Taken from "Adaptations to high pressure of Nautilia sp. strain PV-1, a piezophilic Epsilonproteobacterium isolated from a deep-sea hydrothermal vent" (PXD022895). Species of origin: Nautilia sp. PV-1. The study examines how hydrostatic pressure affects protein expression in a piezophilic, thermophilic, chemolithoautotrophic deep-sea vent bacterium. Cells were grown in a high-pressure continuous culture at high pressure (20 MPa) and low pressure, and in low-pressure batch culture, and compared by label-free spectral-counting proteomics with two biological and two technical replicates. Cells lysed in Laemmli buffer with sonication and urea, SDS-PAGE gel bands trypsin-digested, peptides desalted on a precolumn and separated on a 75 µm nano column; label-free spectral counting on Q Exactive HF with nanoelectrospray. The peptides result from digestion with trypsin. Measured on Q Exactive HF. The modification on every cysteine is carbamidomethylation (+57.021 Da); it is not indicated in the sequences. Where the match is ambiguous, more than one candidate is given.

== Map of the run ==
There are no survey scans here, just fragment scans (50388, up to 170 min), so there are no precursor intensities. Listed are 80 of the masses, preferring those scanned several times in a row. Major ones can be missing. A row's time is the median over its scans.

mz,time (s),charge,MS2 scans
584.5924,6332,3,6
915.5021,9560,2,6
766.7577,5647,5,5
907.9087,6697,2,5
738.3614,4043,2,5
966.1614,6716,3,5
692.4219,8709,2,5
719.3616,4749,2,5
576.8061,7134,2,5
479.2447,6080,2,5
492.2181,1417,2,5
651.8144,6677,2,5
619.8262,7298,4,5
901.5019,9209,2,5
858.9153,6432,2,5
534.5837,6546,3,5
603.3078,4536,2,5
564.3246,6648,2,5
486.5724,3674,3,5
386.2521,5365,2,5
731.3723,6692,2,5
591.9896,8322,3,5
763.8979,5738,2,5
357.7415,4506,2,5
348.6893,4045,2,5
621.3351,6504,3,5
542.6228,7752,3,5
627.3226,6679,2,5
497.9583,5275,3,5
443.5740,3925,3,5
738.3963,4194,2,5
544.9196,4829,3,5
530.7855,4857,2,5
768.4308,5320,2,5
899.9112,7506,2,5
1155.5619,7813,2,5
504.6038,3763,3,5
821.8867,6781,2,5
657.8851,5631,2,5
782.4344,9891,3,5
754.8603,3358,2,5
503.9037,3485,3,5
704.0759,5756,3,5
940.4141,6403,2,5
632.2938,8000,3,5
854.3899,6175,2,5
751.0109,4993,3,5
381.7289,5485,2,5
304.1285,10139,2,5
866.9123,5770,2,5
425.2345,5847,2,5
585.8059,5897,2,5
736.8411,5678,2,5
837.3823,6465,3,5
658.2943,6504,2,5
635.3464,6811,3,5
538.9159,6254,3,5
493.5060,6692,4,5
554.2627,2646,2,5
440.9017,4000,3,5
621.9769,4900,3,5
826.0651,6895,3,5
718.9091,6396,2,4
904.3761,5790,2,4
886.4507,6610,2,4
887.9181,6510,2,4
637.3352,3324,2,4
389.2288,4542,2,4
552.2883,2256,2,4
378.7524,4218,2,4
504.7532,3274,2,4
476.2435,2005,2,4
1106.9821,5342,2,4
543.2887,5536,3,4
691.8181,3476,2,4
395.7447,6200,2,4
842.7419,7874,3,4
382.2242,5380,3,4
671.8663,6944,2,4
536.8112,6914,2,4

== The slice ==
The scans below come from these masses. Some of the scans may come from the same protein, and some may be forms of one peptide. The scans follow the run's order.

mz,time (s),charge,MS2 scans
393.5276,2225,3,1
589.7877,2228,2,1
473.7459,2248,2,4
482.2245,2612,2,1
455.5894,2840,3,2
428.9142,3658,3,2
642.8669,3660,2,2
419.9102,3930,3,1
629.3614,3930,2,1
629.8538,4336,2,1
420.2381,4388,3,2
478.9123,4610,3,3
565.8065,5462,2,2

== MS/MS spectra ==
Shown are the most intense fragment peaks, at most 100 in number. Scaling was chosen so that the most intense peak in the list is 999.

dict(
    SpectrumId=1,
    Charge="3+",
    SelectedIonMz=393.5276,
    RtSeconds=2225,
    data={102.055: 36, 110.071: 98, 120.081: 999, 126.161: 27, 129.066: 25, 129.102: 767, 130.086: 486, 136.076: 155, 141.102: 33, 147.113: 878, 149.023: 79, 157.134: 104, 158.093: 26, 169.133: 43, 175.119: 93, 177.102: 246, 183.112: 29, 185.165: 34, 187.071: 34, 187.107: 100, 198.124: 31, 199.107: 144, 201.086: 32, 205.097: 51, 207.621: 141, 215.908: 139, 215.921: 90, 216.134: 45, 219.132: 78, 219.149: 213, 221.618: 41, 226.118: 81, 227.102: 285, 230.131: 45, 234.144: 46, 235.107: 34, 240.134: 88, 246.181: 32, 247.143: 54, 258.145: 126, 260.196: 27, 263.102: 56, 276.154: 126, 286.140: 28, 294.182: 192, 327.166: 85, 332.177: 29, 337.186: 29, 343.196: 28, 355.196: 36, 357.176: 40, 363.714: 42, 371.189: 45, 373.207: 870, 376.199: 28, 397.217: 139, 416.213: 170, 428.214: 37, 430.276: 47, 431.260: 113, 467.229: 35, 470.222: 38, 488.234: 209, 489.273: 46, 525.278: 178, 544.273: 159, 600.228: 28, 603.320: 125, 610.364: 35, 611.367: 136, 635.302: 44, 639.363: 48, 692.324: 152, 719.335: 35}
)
Possible sequences:
- SKEAAGFDPEK: 99%
Protein: Transketolase (tkt, B9L6S7, Nautilia profundicola)
Fragment ions: immonium E = 102.055; immonium F = 120.081; AG internal = 129.066; y1-H2O = 129.102; y1-NH3 = 130.086; y1 = 147.113; GF-CO internal = 177.102; y3^2 = 187.107; b2-H2O = 198.124; b2-NH3 = 199.107; EA internal = 201.086; GF internal = 205.097; b2 = 216.134; PE internal = 227.102; FD-CO internal = 235.107; y2-H2O = 258.145; FD internal = 263.102; y2 = 276.154; b3-H2O = 327.166; y3-H2O = 355.196; y3 = 373.207; b4 = 416.213; b5-NH3 = 470.222; y4 = 488.234; b6 = 544.273; y5 = 635.302; y6 = 692.324

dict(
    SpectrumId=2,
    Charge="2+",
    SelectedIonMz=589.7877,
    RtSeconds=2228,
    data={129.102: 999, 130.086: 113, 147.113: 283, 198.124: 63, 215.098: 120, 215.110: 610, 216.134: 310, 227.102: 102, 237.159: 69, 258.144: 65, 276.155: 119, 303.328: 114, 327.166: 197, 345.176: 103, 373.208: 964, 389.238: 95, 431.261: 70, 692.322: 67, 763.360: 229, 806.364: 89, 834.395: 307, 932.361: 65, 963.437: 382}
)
The same neutral mass as scan 1, in a different charge state and at about the same time. Recurring here: that scan's b2, y1, y2, y3 and y6.
Possible sequences:
- SKEAAGFDPEK: 99%
Protein: Transketolase (tkt, B9L6S7, Nautilia profundicola)
Fragment ions: y1-H2O = 129.102; y1-NH3 = 130.086; y1 = 147.113; b2-H2O = 198.124; b2 = 216.134; PE internal = 227.102; y2-H2O = 258.144; y2 = 276.155; b3-H2O = 327.166; b3 = 345.176; y3 = 373.208; y6 = 692.322; y7 = 763.360; b8 = 806.364; y8 = 834.395; y9 = 963.437

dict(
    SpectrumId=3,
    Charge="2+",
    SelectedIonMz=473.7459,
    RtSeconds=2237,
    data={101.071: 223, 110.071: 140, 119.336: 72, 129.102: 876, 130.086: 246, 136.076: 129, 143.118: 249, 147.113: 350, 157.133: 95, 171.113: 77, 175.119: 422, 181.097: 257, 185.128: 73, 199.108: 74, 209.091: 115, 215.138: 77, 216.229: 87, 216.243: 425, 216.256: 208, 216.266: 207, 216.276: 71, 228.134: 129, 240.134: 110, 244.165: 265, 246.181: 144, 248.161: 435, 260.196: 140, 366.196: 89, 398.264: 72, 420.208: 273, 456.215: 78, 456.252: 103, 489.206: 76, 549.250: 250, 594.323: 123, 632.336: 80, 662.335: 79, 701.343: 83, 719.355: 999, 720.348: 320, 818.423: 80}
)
Possible sequences:
- GAVGLEGSEK: 99%
Protein: Transketolase (tkt, B9L6S7, Nautilia profundicola)
Fragment ions: a2 = 101.071; y1-H2O = 129.102; y1-NH3 = 130.086; y1 = 147.113; b3 = 228.134; y4 = 420.208; y5 = 549.250; y6 = 662.335; y7-H2O = 701.343; y7 = 719.355; y8 = 818.423

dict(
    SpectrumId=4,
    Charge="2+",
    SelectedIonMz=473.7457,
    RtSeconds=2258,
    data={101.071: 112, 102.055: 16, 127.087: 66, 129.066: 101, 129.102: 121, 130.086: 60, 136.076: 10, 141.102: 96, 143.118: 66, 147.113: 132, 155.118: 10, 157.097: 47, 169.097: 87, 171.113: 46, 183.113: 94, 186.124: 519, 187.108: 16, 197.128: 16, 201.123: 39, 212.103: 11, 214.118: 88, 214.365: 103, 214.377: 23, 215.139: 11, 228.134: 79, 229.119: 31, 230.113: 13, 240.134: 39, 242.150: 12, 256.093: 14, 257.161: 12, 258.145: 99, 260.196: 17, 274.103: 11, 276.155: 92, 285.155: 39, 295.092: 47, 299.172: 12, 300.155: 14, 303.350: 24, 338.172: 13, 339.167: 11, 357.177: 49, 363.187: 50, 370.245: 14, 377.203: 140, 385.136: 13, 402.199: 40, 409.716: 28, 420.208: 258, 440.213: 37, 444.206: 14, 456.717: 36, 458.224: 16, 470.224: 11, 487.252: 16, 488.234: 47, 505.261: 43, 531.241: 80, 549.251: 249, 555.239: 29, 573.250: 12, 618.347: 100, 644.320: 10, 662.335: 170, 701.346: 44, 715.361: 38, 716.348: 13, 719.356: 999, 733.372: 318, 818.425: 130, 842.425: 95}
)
The same precursor as scan 3 and at about the same time. The peaks in common include that scan's b3, y1, y4, y5, y6, y7 and y8.
Possible sequences:
- GAVGLEGSEK: 99%
Protein: Transketolase (tkt, B9L6S7, Nautilia profundicola)
Fragment ions: a2 = 101.071; immonium E = 102.055; b2 = 129.066; y1-H2O = 129.102; y1-NH3 = 130.086; AV-CO internal = 143.118; y1 = 147.113; VG internal = 157.097; AV internal = 171.113; b3 = 228.134; EGS-H2O internal = 256.093; a4 = 257.161; y2-H2O = 258.145; EGS internal = 274.103; y2 = 276.155; b4 = 285.155; GLE internal = 300.155; GLEG internal = 357.177; y3 = 363.187; y4-H2O = 402.199; y8^2 = 409.716; y4 = 420.208; y5-H2O = 531.241; y5 = 549.251; y6-H2O = 644.320; y6 = 662.335; y7-H2O = 701.346; y7 = 719.356; y8 = 818.425

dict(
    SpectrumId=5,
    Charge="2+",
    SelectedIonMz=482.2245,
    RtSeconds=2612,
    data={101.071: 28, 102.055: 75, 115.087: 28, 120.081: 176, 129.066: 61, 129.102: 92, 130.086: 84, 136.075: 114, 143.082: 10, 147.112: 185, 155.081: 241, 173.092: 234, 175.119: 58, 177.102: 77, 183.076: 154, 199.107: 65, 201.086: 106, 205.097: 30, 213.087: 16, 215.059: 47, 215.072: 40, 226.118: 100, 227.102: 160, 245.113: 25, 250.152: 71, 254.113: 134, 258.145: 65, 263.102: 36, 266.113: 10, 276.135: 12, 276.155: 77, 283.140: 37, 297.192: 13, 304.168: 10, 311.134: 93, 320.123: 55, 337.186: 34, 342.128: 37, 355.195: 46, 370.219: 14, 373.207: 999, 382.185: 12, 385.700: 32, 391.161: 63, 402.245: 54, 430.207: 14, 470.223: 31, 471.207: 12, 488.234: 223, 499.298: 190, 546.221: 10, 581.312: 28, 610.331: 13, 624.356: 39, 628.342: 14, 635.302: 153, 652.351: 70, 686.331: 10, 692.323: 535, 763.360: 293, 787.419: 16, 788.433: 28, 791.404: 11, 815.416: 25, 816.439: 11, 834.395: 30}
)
Against scan 2, this peptide measures about 215.13 Da lighter. Recurring here: scan 2's y1, y2, y3, y6, y7 and y8.
Possible sequences:
- EAAGFDPEK: 99%
Protein: Transketolase (tkt, B9L6S7, Nautilia profundicola)
Fragment ions: AG-CO internal = 101.071; a1 = 102.055; AA-CO internal = 115.087; immonium F = 120.081; AG internal = 129.066; y1-H2O = 129.102; y1-NH3 = 130.086; AA internal = 143.082; y1 = 147.112; a2 = 173.092; GF-CO internal = 177.102; b2-H2O = 183.076; PE-CO internal = 199.107; b2 = 201.086; GF internal = 205.097; DP internal = 213.087; PE internal = 227.102; b3-H2O = 254.113; y2-H2O = 258.145; FD internal = 263.102; AGF internal = 276.135; y2 = 276.155; b4-H2O = 311.134; GFD internal = 320.123; DPE internal = 342.128; y3-H2O = 355.195; y3 = 373.207; y7^2 = 382.185; AGFD internal = 391.161; y4-H2O = 470.223; y4-NH3 = 471.207; y4 = 488.234; y5 = 635.302; y6 = 692.323; y7 = 763.360; y8 = 834.395

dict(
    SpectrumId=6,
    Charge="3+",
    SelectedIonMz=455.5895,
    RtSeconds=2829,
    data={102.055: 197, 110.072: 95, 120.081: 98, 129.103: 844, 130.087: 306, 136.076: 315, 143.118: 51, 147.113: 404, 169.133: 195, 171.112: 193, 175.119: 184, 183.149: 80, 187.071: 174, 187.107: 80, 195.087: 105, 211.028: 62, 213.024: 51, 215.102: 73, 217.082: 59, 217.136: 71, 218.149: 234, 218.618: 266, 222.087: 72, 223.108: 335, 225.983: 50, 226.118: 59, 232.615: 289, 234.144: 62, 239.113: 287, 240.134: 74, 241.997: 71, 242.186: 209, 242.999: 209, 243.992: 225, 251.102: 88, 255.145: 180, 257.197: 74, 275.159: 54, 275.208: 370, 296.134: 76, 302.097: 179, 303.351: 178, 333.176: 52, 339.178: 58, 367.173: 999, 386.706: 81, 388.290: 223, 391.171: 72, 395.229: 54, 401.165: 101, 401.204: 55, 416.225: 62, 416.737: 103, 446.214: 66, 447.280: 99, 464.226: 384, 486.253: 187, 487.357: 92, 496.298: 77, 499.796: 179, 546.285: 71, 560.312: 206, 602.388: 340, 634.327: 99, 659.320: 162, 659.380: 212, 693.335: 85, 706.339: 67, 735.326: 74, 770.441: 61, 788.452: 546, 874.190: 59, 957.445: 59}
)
Possible sequences:
- THGAPLGEDVIKK: 99%
Protein: Transketolase (tkt, B9L6S7, Nautilia profundicola)
Fragment ions: immonium E = 102.055; immonium H = 110.072; y1-H2O = 129.103; y1-NH3 = 130.087; y1 = 147.113; GAP internal = 226.118; b5^2 = 232.615; b2 = 239.113; y2-H2O = 257.197; y2 = 275.208; b3 = 296.134; GED internal = 302.097; a4 = 339.178; b4 = 367.173; y3 = 388.290; GEDV internal = 401.165; b5-H2O = 446.214; b5 = 464.226; y4 = 487.357; y9^2 = 499.796; y5 = 602.388; b7 = 634.327; y7-H2O = 770.441; y7 = 788.452

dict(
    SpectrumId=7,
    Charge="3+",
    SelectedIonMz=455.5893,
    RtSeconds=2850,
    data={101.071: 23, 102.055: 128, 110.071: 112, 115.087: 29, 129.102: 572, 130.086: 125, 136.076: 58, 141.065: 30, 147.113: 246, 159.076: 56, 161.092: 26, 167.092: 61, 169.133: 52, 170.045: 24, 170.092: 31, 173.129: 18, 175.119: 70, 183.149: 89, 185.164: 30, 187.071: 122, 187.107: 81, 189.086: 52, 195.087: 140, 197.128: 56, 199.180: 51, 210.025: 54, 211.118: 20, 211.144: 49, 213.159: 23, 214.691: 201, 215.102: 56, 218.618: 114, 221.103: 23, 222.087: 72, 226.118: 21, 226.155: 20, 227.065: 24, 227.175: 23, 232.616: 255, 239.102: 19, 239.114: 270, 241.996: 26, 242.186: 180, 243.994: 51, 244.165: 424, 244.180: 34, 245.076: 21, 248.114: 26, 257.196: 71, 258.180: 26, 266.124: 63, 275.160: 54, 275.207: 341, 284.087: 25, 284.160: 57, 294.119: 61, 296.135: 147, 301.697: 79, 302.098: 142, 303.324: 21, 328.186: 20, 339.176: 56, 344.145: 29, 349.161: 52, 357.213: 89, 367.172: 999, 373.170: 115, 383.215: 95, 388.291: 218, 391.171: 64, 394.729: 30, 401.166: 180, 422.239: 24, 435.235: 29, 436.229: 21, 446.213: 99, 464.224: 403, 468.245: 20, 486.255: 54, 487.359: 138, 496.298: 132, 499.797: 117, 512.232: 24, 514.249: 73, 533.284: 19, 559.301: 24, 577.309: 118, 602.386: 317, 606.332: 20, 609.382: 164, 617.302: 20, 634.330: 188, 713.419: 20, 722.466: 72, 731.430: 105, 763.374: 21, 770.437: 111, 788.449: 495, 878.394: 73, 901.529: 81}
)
Same precursor as scan 6 and at about the same time. The peaks in common include that scan's b7, y1, y2, y3, y4, y5, y7 and y9^2.
Possible sequences:
- THGAPLGEDVIKK: 99%
Protein: Transketolase (tkt, B9L6S7, Nautilia profundicola)
Fragment ions: immonium E = 102.055; immonium H = 110.071; y1-H2O = 129.102; y1-NH3 = 130.086; y1 = 147.113; GE-CO internal = 159.076; HG-CO internal = 167.092; PL-CO internal = 183.149; VI-CO internal = 185.164; GE internal = 187.071; DV-CO internal = 187.107; HG internal = 195.087; a2 = 211.118; PL internal = 211.144; VI internal = 213.159; DV internal = 215.102; b2-H2O = 221.103; GAP internal = 226.118; ED-H2O internal = 227.065; b5^2 = 232.616; b2 = 239.114; IK internal = 242.186; y4^2 = 244.180; ED internal = 245.076; y2-H2O = 257.196; y2-NH3 = 258.180; HGA internal = 266.124; y2 = 275.207; GED-H2O internal = 284.087; b3 = 296.135; y5^2 = 301.697; GED internal = 302.098; DVI internal = 328.186; a4 = 339.176; EDV internal = 344.145; b4-H2O = 349.161; y6-H2O^2 = 357.213; b4 = 367.172; y3 = 388.291; y7^2 = 394.729; GEDV internal = 401.166; a5 = 436.229; b5-H2O = 446.213; b5 = 464.224; y4 = 487.359; y9^2 = 499.797; PLGED internal = 512.232; b6-H2O = 559.301; b6 = 577.309; y5 = 602.386; a7 = 606.332; b7 = 634.330; y6-H2O = 713.419; y6 = 731.430; b8 = 763.374; y7-H2O = 770.437; y7 = 788.449; b9 = 878.394; y8 = 901.529

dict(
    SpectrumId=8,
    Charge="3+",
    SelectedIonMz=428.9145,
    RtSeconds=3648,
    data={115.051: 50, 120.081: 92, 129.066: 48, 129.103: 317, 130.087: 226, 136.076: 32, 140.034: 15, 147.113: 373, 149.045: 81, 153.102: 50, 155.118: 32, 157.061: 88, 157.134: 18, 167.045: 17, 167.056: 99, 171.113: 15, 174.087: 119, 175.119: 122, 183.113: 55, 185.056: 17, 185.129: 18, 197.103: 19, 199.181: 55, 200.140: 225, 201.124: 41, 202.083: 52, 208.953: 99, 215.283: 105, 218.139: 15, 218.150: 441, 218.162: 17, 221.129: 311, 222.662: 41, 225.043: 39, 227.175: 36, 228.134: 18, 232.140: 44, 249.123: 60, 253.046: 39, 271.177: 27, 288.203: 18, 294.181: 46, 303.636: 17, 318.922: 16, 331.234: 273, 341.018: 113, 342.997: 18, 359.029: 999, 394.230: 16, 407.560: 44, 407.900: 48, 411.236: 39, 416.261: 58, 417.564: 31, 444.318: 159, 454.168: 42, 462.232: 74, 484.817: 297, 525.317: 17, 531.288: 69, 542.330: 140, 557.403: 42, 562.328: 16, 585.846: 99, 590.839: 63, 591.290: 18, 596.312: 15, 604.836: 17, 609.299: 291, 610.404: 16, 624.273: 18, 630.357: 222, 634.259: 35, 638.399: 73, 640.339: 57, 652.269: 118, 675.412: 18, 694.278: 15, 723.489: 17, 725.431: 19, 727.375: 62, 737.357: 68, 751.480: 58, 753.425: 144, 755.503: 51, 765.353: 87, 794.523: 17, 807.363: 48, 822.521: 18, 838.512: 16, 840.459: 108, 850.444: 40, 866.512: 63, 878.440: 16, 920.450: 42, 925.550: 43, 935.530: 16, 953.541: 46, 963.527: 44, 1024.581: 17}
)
Possible sequences:
- NSDGRPTLIIAK: 99%
Protein: Transketolase (tkt, B9L6S7, Nautilia profundicola)
Fragment ions: y1-H2O = 129.103; y1-NH3 = 130.087; y1 = 147.113; a2 = 174.087; b2-NH3 = 185.056; y2-H2O = 200.140; y2-NH3 = 201.124; b2 = 202.083; y2 = 218.150; y4^2 = 222.662; y3 = 331.234; y4 = 444.318; y9^2 = 484.817; y10^2 = 542.330; y5 = 557.403; y11^2 = 585.846; y7 = 755.503

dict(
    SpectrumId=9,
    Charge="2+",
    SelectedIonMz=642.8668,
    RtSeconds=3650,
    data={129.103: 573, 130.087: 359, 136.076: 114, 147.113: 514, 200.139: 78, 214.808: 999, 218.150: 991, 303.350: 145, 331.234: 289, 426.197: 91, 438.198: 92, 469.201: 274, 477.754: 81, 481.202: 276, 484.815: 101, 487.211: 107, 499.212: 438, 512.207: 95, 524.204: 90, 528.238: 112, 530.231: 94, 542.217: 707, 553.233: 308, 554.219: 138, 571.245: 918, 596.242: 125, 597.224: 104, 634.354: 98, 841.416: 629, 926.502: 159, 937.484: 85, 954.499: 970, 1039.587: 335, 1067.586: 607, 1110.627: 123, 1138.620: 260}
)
Same neutral mass as scan 8, in a different charge state and at about the same time. Shared peaks include scan 8's y1, y2, y3 and y9^2.
Possible sequences:
- NSDGRPTLIIAK: 98%
Protein: Transketolase (tkt, B9L6S7, Nautilia profundicola)
Fragment ions: y1-H2O = 129.103; y1-NH3 = 130.087; y1 = 147.113; y2-H2O = 200.139; y2 = 218.150; y3 = 331.234; b9^2 = 477.754; y9^2 = 484.815; b5 = 530.231; precursor-NH3^2 = 634.354; b8 = 841.416; a9 = 926.502; b9 = 954.499; a10 = 1039.587; b10 = 1067.586; a11 = 1110.627; b11 = 1138.620

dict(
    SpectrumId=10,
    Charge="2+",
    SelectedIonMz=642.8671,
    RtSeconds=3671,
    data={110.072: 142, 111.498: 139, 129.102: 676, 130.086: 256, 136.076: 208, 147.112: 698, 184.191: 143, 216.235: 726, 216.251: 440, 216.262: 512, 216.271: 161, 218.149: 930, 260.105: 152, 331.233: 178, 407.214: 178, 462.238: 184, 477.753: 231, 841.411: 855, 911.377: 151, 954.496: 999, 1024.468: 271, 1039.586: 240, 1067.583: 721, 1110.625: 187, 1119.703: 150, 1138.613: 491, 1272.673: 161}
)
Same precursor as scan 9 and at about the same time. Recurring here: scan 9's b8, b9, b9^2, b10, b11, y1, y2 and y3.
Possible sequences:
- NSDGRPTLIIAK: 90%
Protein: Transketolase (tkt, B9L6S7, Nautilia profundicola)
Fragment ions: y1-H2O = 129.102; y1-NH3 = 130.086; y1 = 147.112; y2 = 218.149; y3 = 331.233; b9^2 = 477.753; b8 = 841.411; b9 = 954.496; a10 = 1039.586; b10 = 1067.583; a11 = 1110.625; b11 = 1138.613

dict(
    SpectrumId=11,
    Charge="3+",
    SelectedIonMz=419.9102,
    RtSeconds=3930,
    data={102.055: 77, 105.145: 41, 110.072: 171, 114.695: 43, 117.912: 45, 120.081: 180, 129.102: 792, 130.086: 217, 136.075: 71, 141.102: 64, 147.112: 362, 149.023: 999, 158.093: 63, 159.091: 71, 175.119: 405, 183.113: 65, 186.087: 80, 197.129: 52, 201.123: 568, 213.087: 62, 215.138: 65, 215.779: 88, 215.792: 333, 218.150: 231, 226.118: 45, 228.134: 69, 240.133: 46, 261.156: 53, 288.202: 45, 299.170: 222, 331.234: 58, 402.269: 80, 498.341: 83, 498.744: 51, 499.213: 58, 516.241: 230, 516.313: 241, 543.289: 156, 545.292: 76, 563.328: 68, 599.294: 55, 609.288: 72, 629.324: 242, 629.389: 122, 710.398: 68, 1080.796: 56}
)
Possible sequences:
- KSNGEILNAIAK: 99%
Protein: Transketolase (tkt, B9L6S7, Nautilia profundicola)
Fragment ions: immonium E = 102.055; y1-H2O = 129.102; y1-NH3 = 130.086; y1 = 147.112; y2-NH3 = 201.123; y2 = 218.150; LNA internal = 299.170; y3 = 331.234; y4 = 402.269; b5-NH3 = 499.213; b5 = 516.241; y5 = 516.313; b6 = 629.324

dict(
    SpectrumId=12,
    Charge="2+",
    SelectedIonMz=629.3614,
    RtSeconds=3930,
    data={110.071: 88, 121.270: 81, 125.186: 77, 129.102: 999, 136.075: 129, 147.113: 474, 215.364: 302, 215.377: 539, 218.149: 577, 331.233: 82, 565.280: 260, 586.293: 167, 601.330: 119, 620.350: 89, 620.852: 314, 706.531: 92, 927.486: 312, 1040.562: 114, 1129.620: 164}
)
The same neutral mass as scan 11, in a different charge state and at about the same time. Shared peaks include scan 11's y1, y2 and y3.
Possible sequences:
- KSNGEILNAIAK: 90%
Protein: Transketolase (tkt, B9L6S7, Nautilia profundicola)
Fragment ions: y1-H2O = 129.102; y1 = 147.113; y2 = 218.149; y3 = 331.233; precursor-H2O^2 = 620.350; precursor-NH3^2 = 620.852; b9 = 927.486; b10 = 1040.562; y11 = 1129.620

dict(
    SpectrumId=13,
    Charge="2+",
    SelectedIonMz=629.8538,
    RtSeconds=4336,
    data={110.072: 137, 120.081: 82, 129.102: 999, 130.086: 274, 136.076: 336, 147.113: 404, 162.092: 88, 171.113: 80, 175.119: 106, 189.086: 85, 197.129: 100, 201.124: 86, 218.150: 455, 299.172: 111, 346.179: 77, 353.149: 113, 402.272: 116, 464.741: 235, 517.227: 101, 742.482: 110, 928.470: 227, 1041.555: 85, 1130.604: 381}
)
Against scan 11, this peptide measures about 0.98 Da heavier. Recurring here: that scan's y1, y2 and y4. Moved by the same mass: scan 11's b5 to 517.227.
Possible sequences:
- KSN[+0.9840]GEILNAIAK: 90%
Protein: Transketolase (tkt, B9L6S7, Nautilia profundicola)
Fragment ions: y1-H2O = 129.102; y1-NH3 = 130.086; y1 = 147.113; y2-NH3 = 201.124; y2 = 218.150; LNA internal = 299.172; y4 = 402.272; b9^2 = 464.741; b5 = 517.227; y7 = 742.482; b9 = 928.470; b10 = 1041.555; y11 = 1130.604

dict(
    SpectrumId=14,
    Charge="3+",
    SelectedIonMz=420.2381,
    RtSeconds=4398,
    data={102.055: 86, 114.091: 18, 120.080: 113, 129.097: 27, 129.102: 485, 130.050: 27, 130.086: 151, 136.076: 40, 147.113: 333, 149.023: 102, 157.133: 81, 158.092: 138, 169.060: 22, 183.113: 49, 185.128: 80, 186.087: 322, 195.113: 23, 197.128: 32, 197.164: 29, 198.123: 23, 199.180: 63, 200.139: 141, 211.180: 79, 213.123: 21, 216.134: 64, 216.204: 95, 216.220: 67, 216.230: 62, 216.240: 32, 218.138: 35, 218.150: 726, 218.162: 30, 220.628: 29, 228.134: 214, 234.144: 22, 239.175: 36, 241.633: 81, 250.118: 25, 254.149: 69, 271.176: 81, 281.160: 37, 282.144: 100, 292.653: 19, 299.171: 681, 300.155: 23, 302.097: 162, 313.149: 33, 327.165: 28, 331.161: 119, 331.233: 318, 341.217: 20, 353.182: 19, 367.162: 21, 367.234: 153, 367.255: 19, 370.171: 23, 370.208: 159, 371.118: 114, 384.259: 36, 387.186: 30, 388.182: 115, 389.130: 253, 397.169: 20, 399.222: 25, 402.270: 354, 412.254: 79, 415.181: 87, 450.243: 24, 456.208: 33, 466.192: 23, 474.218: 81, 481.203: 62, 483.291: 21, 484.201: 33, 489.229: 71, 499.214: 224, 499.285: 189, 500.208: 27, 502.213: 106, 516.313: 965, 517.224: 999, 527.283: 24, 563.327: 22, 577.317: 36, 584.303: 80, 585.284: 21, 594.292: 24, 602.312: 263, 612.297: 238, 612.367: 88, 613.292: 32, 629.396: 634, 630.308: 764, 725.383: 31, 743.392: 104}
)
Same neutral mass as scan 13, at another charge. The peaks in common include that scan's b5, y1, y2 and y4.
Possible sequences:
- KSN[+0.9840]GEILNAIAK: 99%
Protein: Transketolase (tkt, B9L6S7, Nautilia profundicola)
Fragment ions: immonium E = 102.055; y1-H2O = 129.102; y1-NH3 = 130.086; y1 = 147.113; AI-CO internal = 157.133; NA-CO internal = 158.092; AI internal = 185.128; NA internal = 186.087; b2-H2O = 198.123; y2-H2O = 200.139; b2 = 216.134; y2 = 218.150; LN internal = 228.134; GEI-H2O internal = 282.144; LNA internal = 299.171; GEI internal = 300.155; N[+0.9840]GE internal = 302.097; b3-H2O = 313.149; b3 = 331.161; y3 = 331.233; ILN internal = 341.217; b4-H2O = 370.171; NAIA internal = 370.208; y4-H2O = 384.259; b4 = 388.182; SN[+0.9840]GE internal = 389.130; y4 = 402.270; ILNA internal = 412.254; N[+0.9840]GEI internal = 415.181; a5 = 489.229; b5-H2O = 499.214; y5-NH3 = 499.285; y5 = 516.313; b5 = 517.224; a6 = 602.312; b6-H2O = 612.297; y6-NH3 = 612.367; y6 = 629.396; b6 = 630.308; b7-H2O = 725.383; b7 = 743.392

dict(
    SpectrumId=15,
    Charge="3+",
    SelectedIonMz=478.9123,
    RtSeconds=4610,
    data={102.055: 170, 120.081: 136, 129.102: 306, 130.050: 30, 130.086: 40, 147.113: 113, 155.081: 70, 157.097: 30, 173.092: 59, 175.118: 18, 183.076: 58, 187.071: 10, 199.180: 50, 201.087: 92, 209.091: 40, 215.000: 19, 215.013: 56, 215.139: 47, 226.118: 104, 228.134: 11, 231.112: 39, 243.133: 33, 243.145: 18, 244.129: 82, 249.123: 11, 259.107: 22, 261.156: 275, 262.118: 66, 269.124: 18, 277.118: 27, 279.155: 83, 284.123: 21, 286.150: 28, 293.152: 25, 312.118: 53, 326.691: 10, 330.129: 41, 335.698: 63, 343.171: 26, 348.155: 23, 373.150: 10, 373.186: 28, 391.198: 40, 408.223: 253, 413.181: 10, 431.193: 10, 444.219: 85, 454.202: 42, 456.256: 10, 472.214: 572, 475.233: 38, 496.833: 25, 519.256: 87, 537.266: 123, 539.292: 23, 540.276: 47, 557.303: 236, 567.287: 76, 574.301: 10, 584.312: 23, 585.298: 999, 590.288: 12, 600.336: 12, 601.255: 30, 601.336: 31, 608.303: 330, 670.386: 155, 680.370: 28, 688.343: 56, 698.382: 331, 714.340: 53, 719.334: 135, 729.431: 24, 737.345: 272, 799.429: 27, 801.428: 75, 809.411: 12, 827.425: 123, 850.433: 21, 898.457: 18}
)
Possible sequences: no confident match

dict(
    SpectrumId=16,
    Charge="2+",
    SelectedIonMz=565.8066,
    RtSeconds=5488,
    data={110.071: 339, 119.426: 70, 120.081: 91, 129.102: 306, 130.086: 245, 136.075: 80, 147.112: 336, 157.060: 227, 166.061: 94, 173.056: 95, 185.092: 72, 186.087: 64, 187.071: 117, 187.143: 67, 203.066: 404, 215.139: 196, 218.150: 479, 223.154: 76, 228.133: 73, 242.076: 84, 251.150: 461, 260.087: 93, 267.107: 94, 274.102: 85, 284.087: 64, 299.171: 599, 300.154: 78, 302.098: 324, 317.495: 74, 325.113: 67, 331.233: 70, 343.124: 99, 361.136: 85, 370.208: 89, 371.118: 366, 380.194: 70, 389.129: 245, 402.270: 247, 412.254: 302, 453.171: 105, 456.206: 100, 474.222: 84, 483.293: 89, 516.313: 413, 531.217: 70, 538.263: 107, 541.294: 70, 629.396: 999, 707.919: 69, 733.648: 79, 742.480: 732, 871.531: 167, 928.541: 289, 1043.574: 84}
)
Compared with scan 14, the neutral mass is about 128.09 Da lighter. Shared peaks include scan 14's y1, y2, y3, y4, y5 and y6. Shifted by that mass: scan 14's b3 to 203.066 (b2 here), b4 to 260.087 (b3 here), b5 to 389.129 (b4 here).
Possible sequences:
- SN[+0.9840]GEILNAIAK: 99%
Protein: Transketolase (tkt, B9L6S7, Nautilia profundicola)
Fragment ions: y1-H2O = 129.102; y1-NH3 = 130.086; y1 = 147.112; N[+0.9840]G internal = 173.056; NA internal = 186.087; GE internal = 187.071; b2 = 203.066; y2 = 218.150; LN internal = 228.133; b3-H2O = 242.076; b3 = 260.087; N[+0.9840]GE-H2O internal = 284.087; LNA internal = 299.171; GEI internal = 300.154; N[+0.9840]GE internal = 302.098; y3 = 331.233; a4 = 361.136; NAIA internal = 370.208; b4-H2O = 371.118; b4 = 389.129; y4 = 402.270; ILNA internal = 412.254; y5 = 516.313; y6 = 629.396; y7 = 742.480; y8 = 871.531; y9 = 928.541; y10 = 1043.574

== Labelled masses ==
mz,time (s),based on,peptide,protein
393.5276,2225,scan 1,SKEAAGFDPEK,tkt
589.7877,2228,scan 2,SKEAAGFDPEK,tkt
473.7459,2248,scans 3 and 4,GAVGLEGSEK,tkt
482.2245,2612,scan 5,EAAGFDPEK,tkt
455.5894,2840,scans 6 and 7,THGAPLGEDVIKK,tkt
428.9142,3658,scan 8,NSDGRPTLIIAK,tkt
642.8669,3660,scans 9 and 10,NSDGRPTLIIAK,tkt
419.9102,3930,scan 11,KSNGEILNAIAK,tkt
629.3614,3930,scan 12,KSNGEILNAIAK,tkt
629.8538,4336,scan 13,KSN[+0.9840]GEILNAIAK,tkt
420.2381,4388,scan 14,KSN[+0.9840]GEILNAIAK,tkt
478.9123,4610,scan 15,unassigned,-
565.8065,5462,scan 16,SN[+0.9840]GEILNAIAK,tkt

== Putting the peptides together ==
- Scans 1, 2, 3, 4, 5, 6, 7, 8, 9, 10, 11, 12, 13, 14 and 16: 7 peptides of Transketolase (tkt, B9L6S7, Nautilia profundicola). These scans cover residues 226-237, 243-276 and 337-348 of its 618 residues.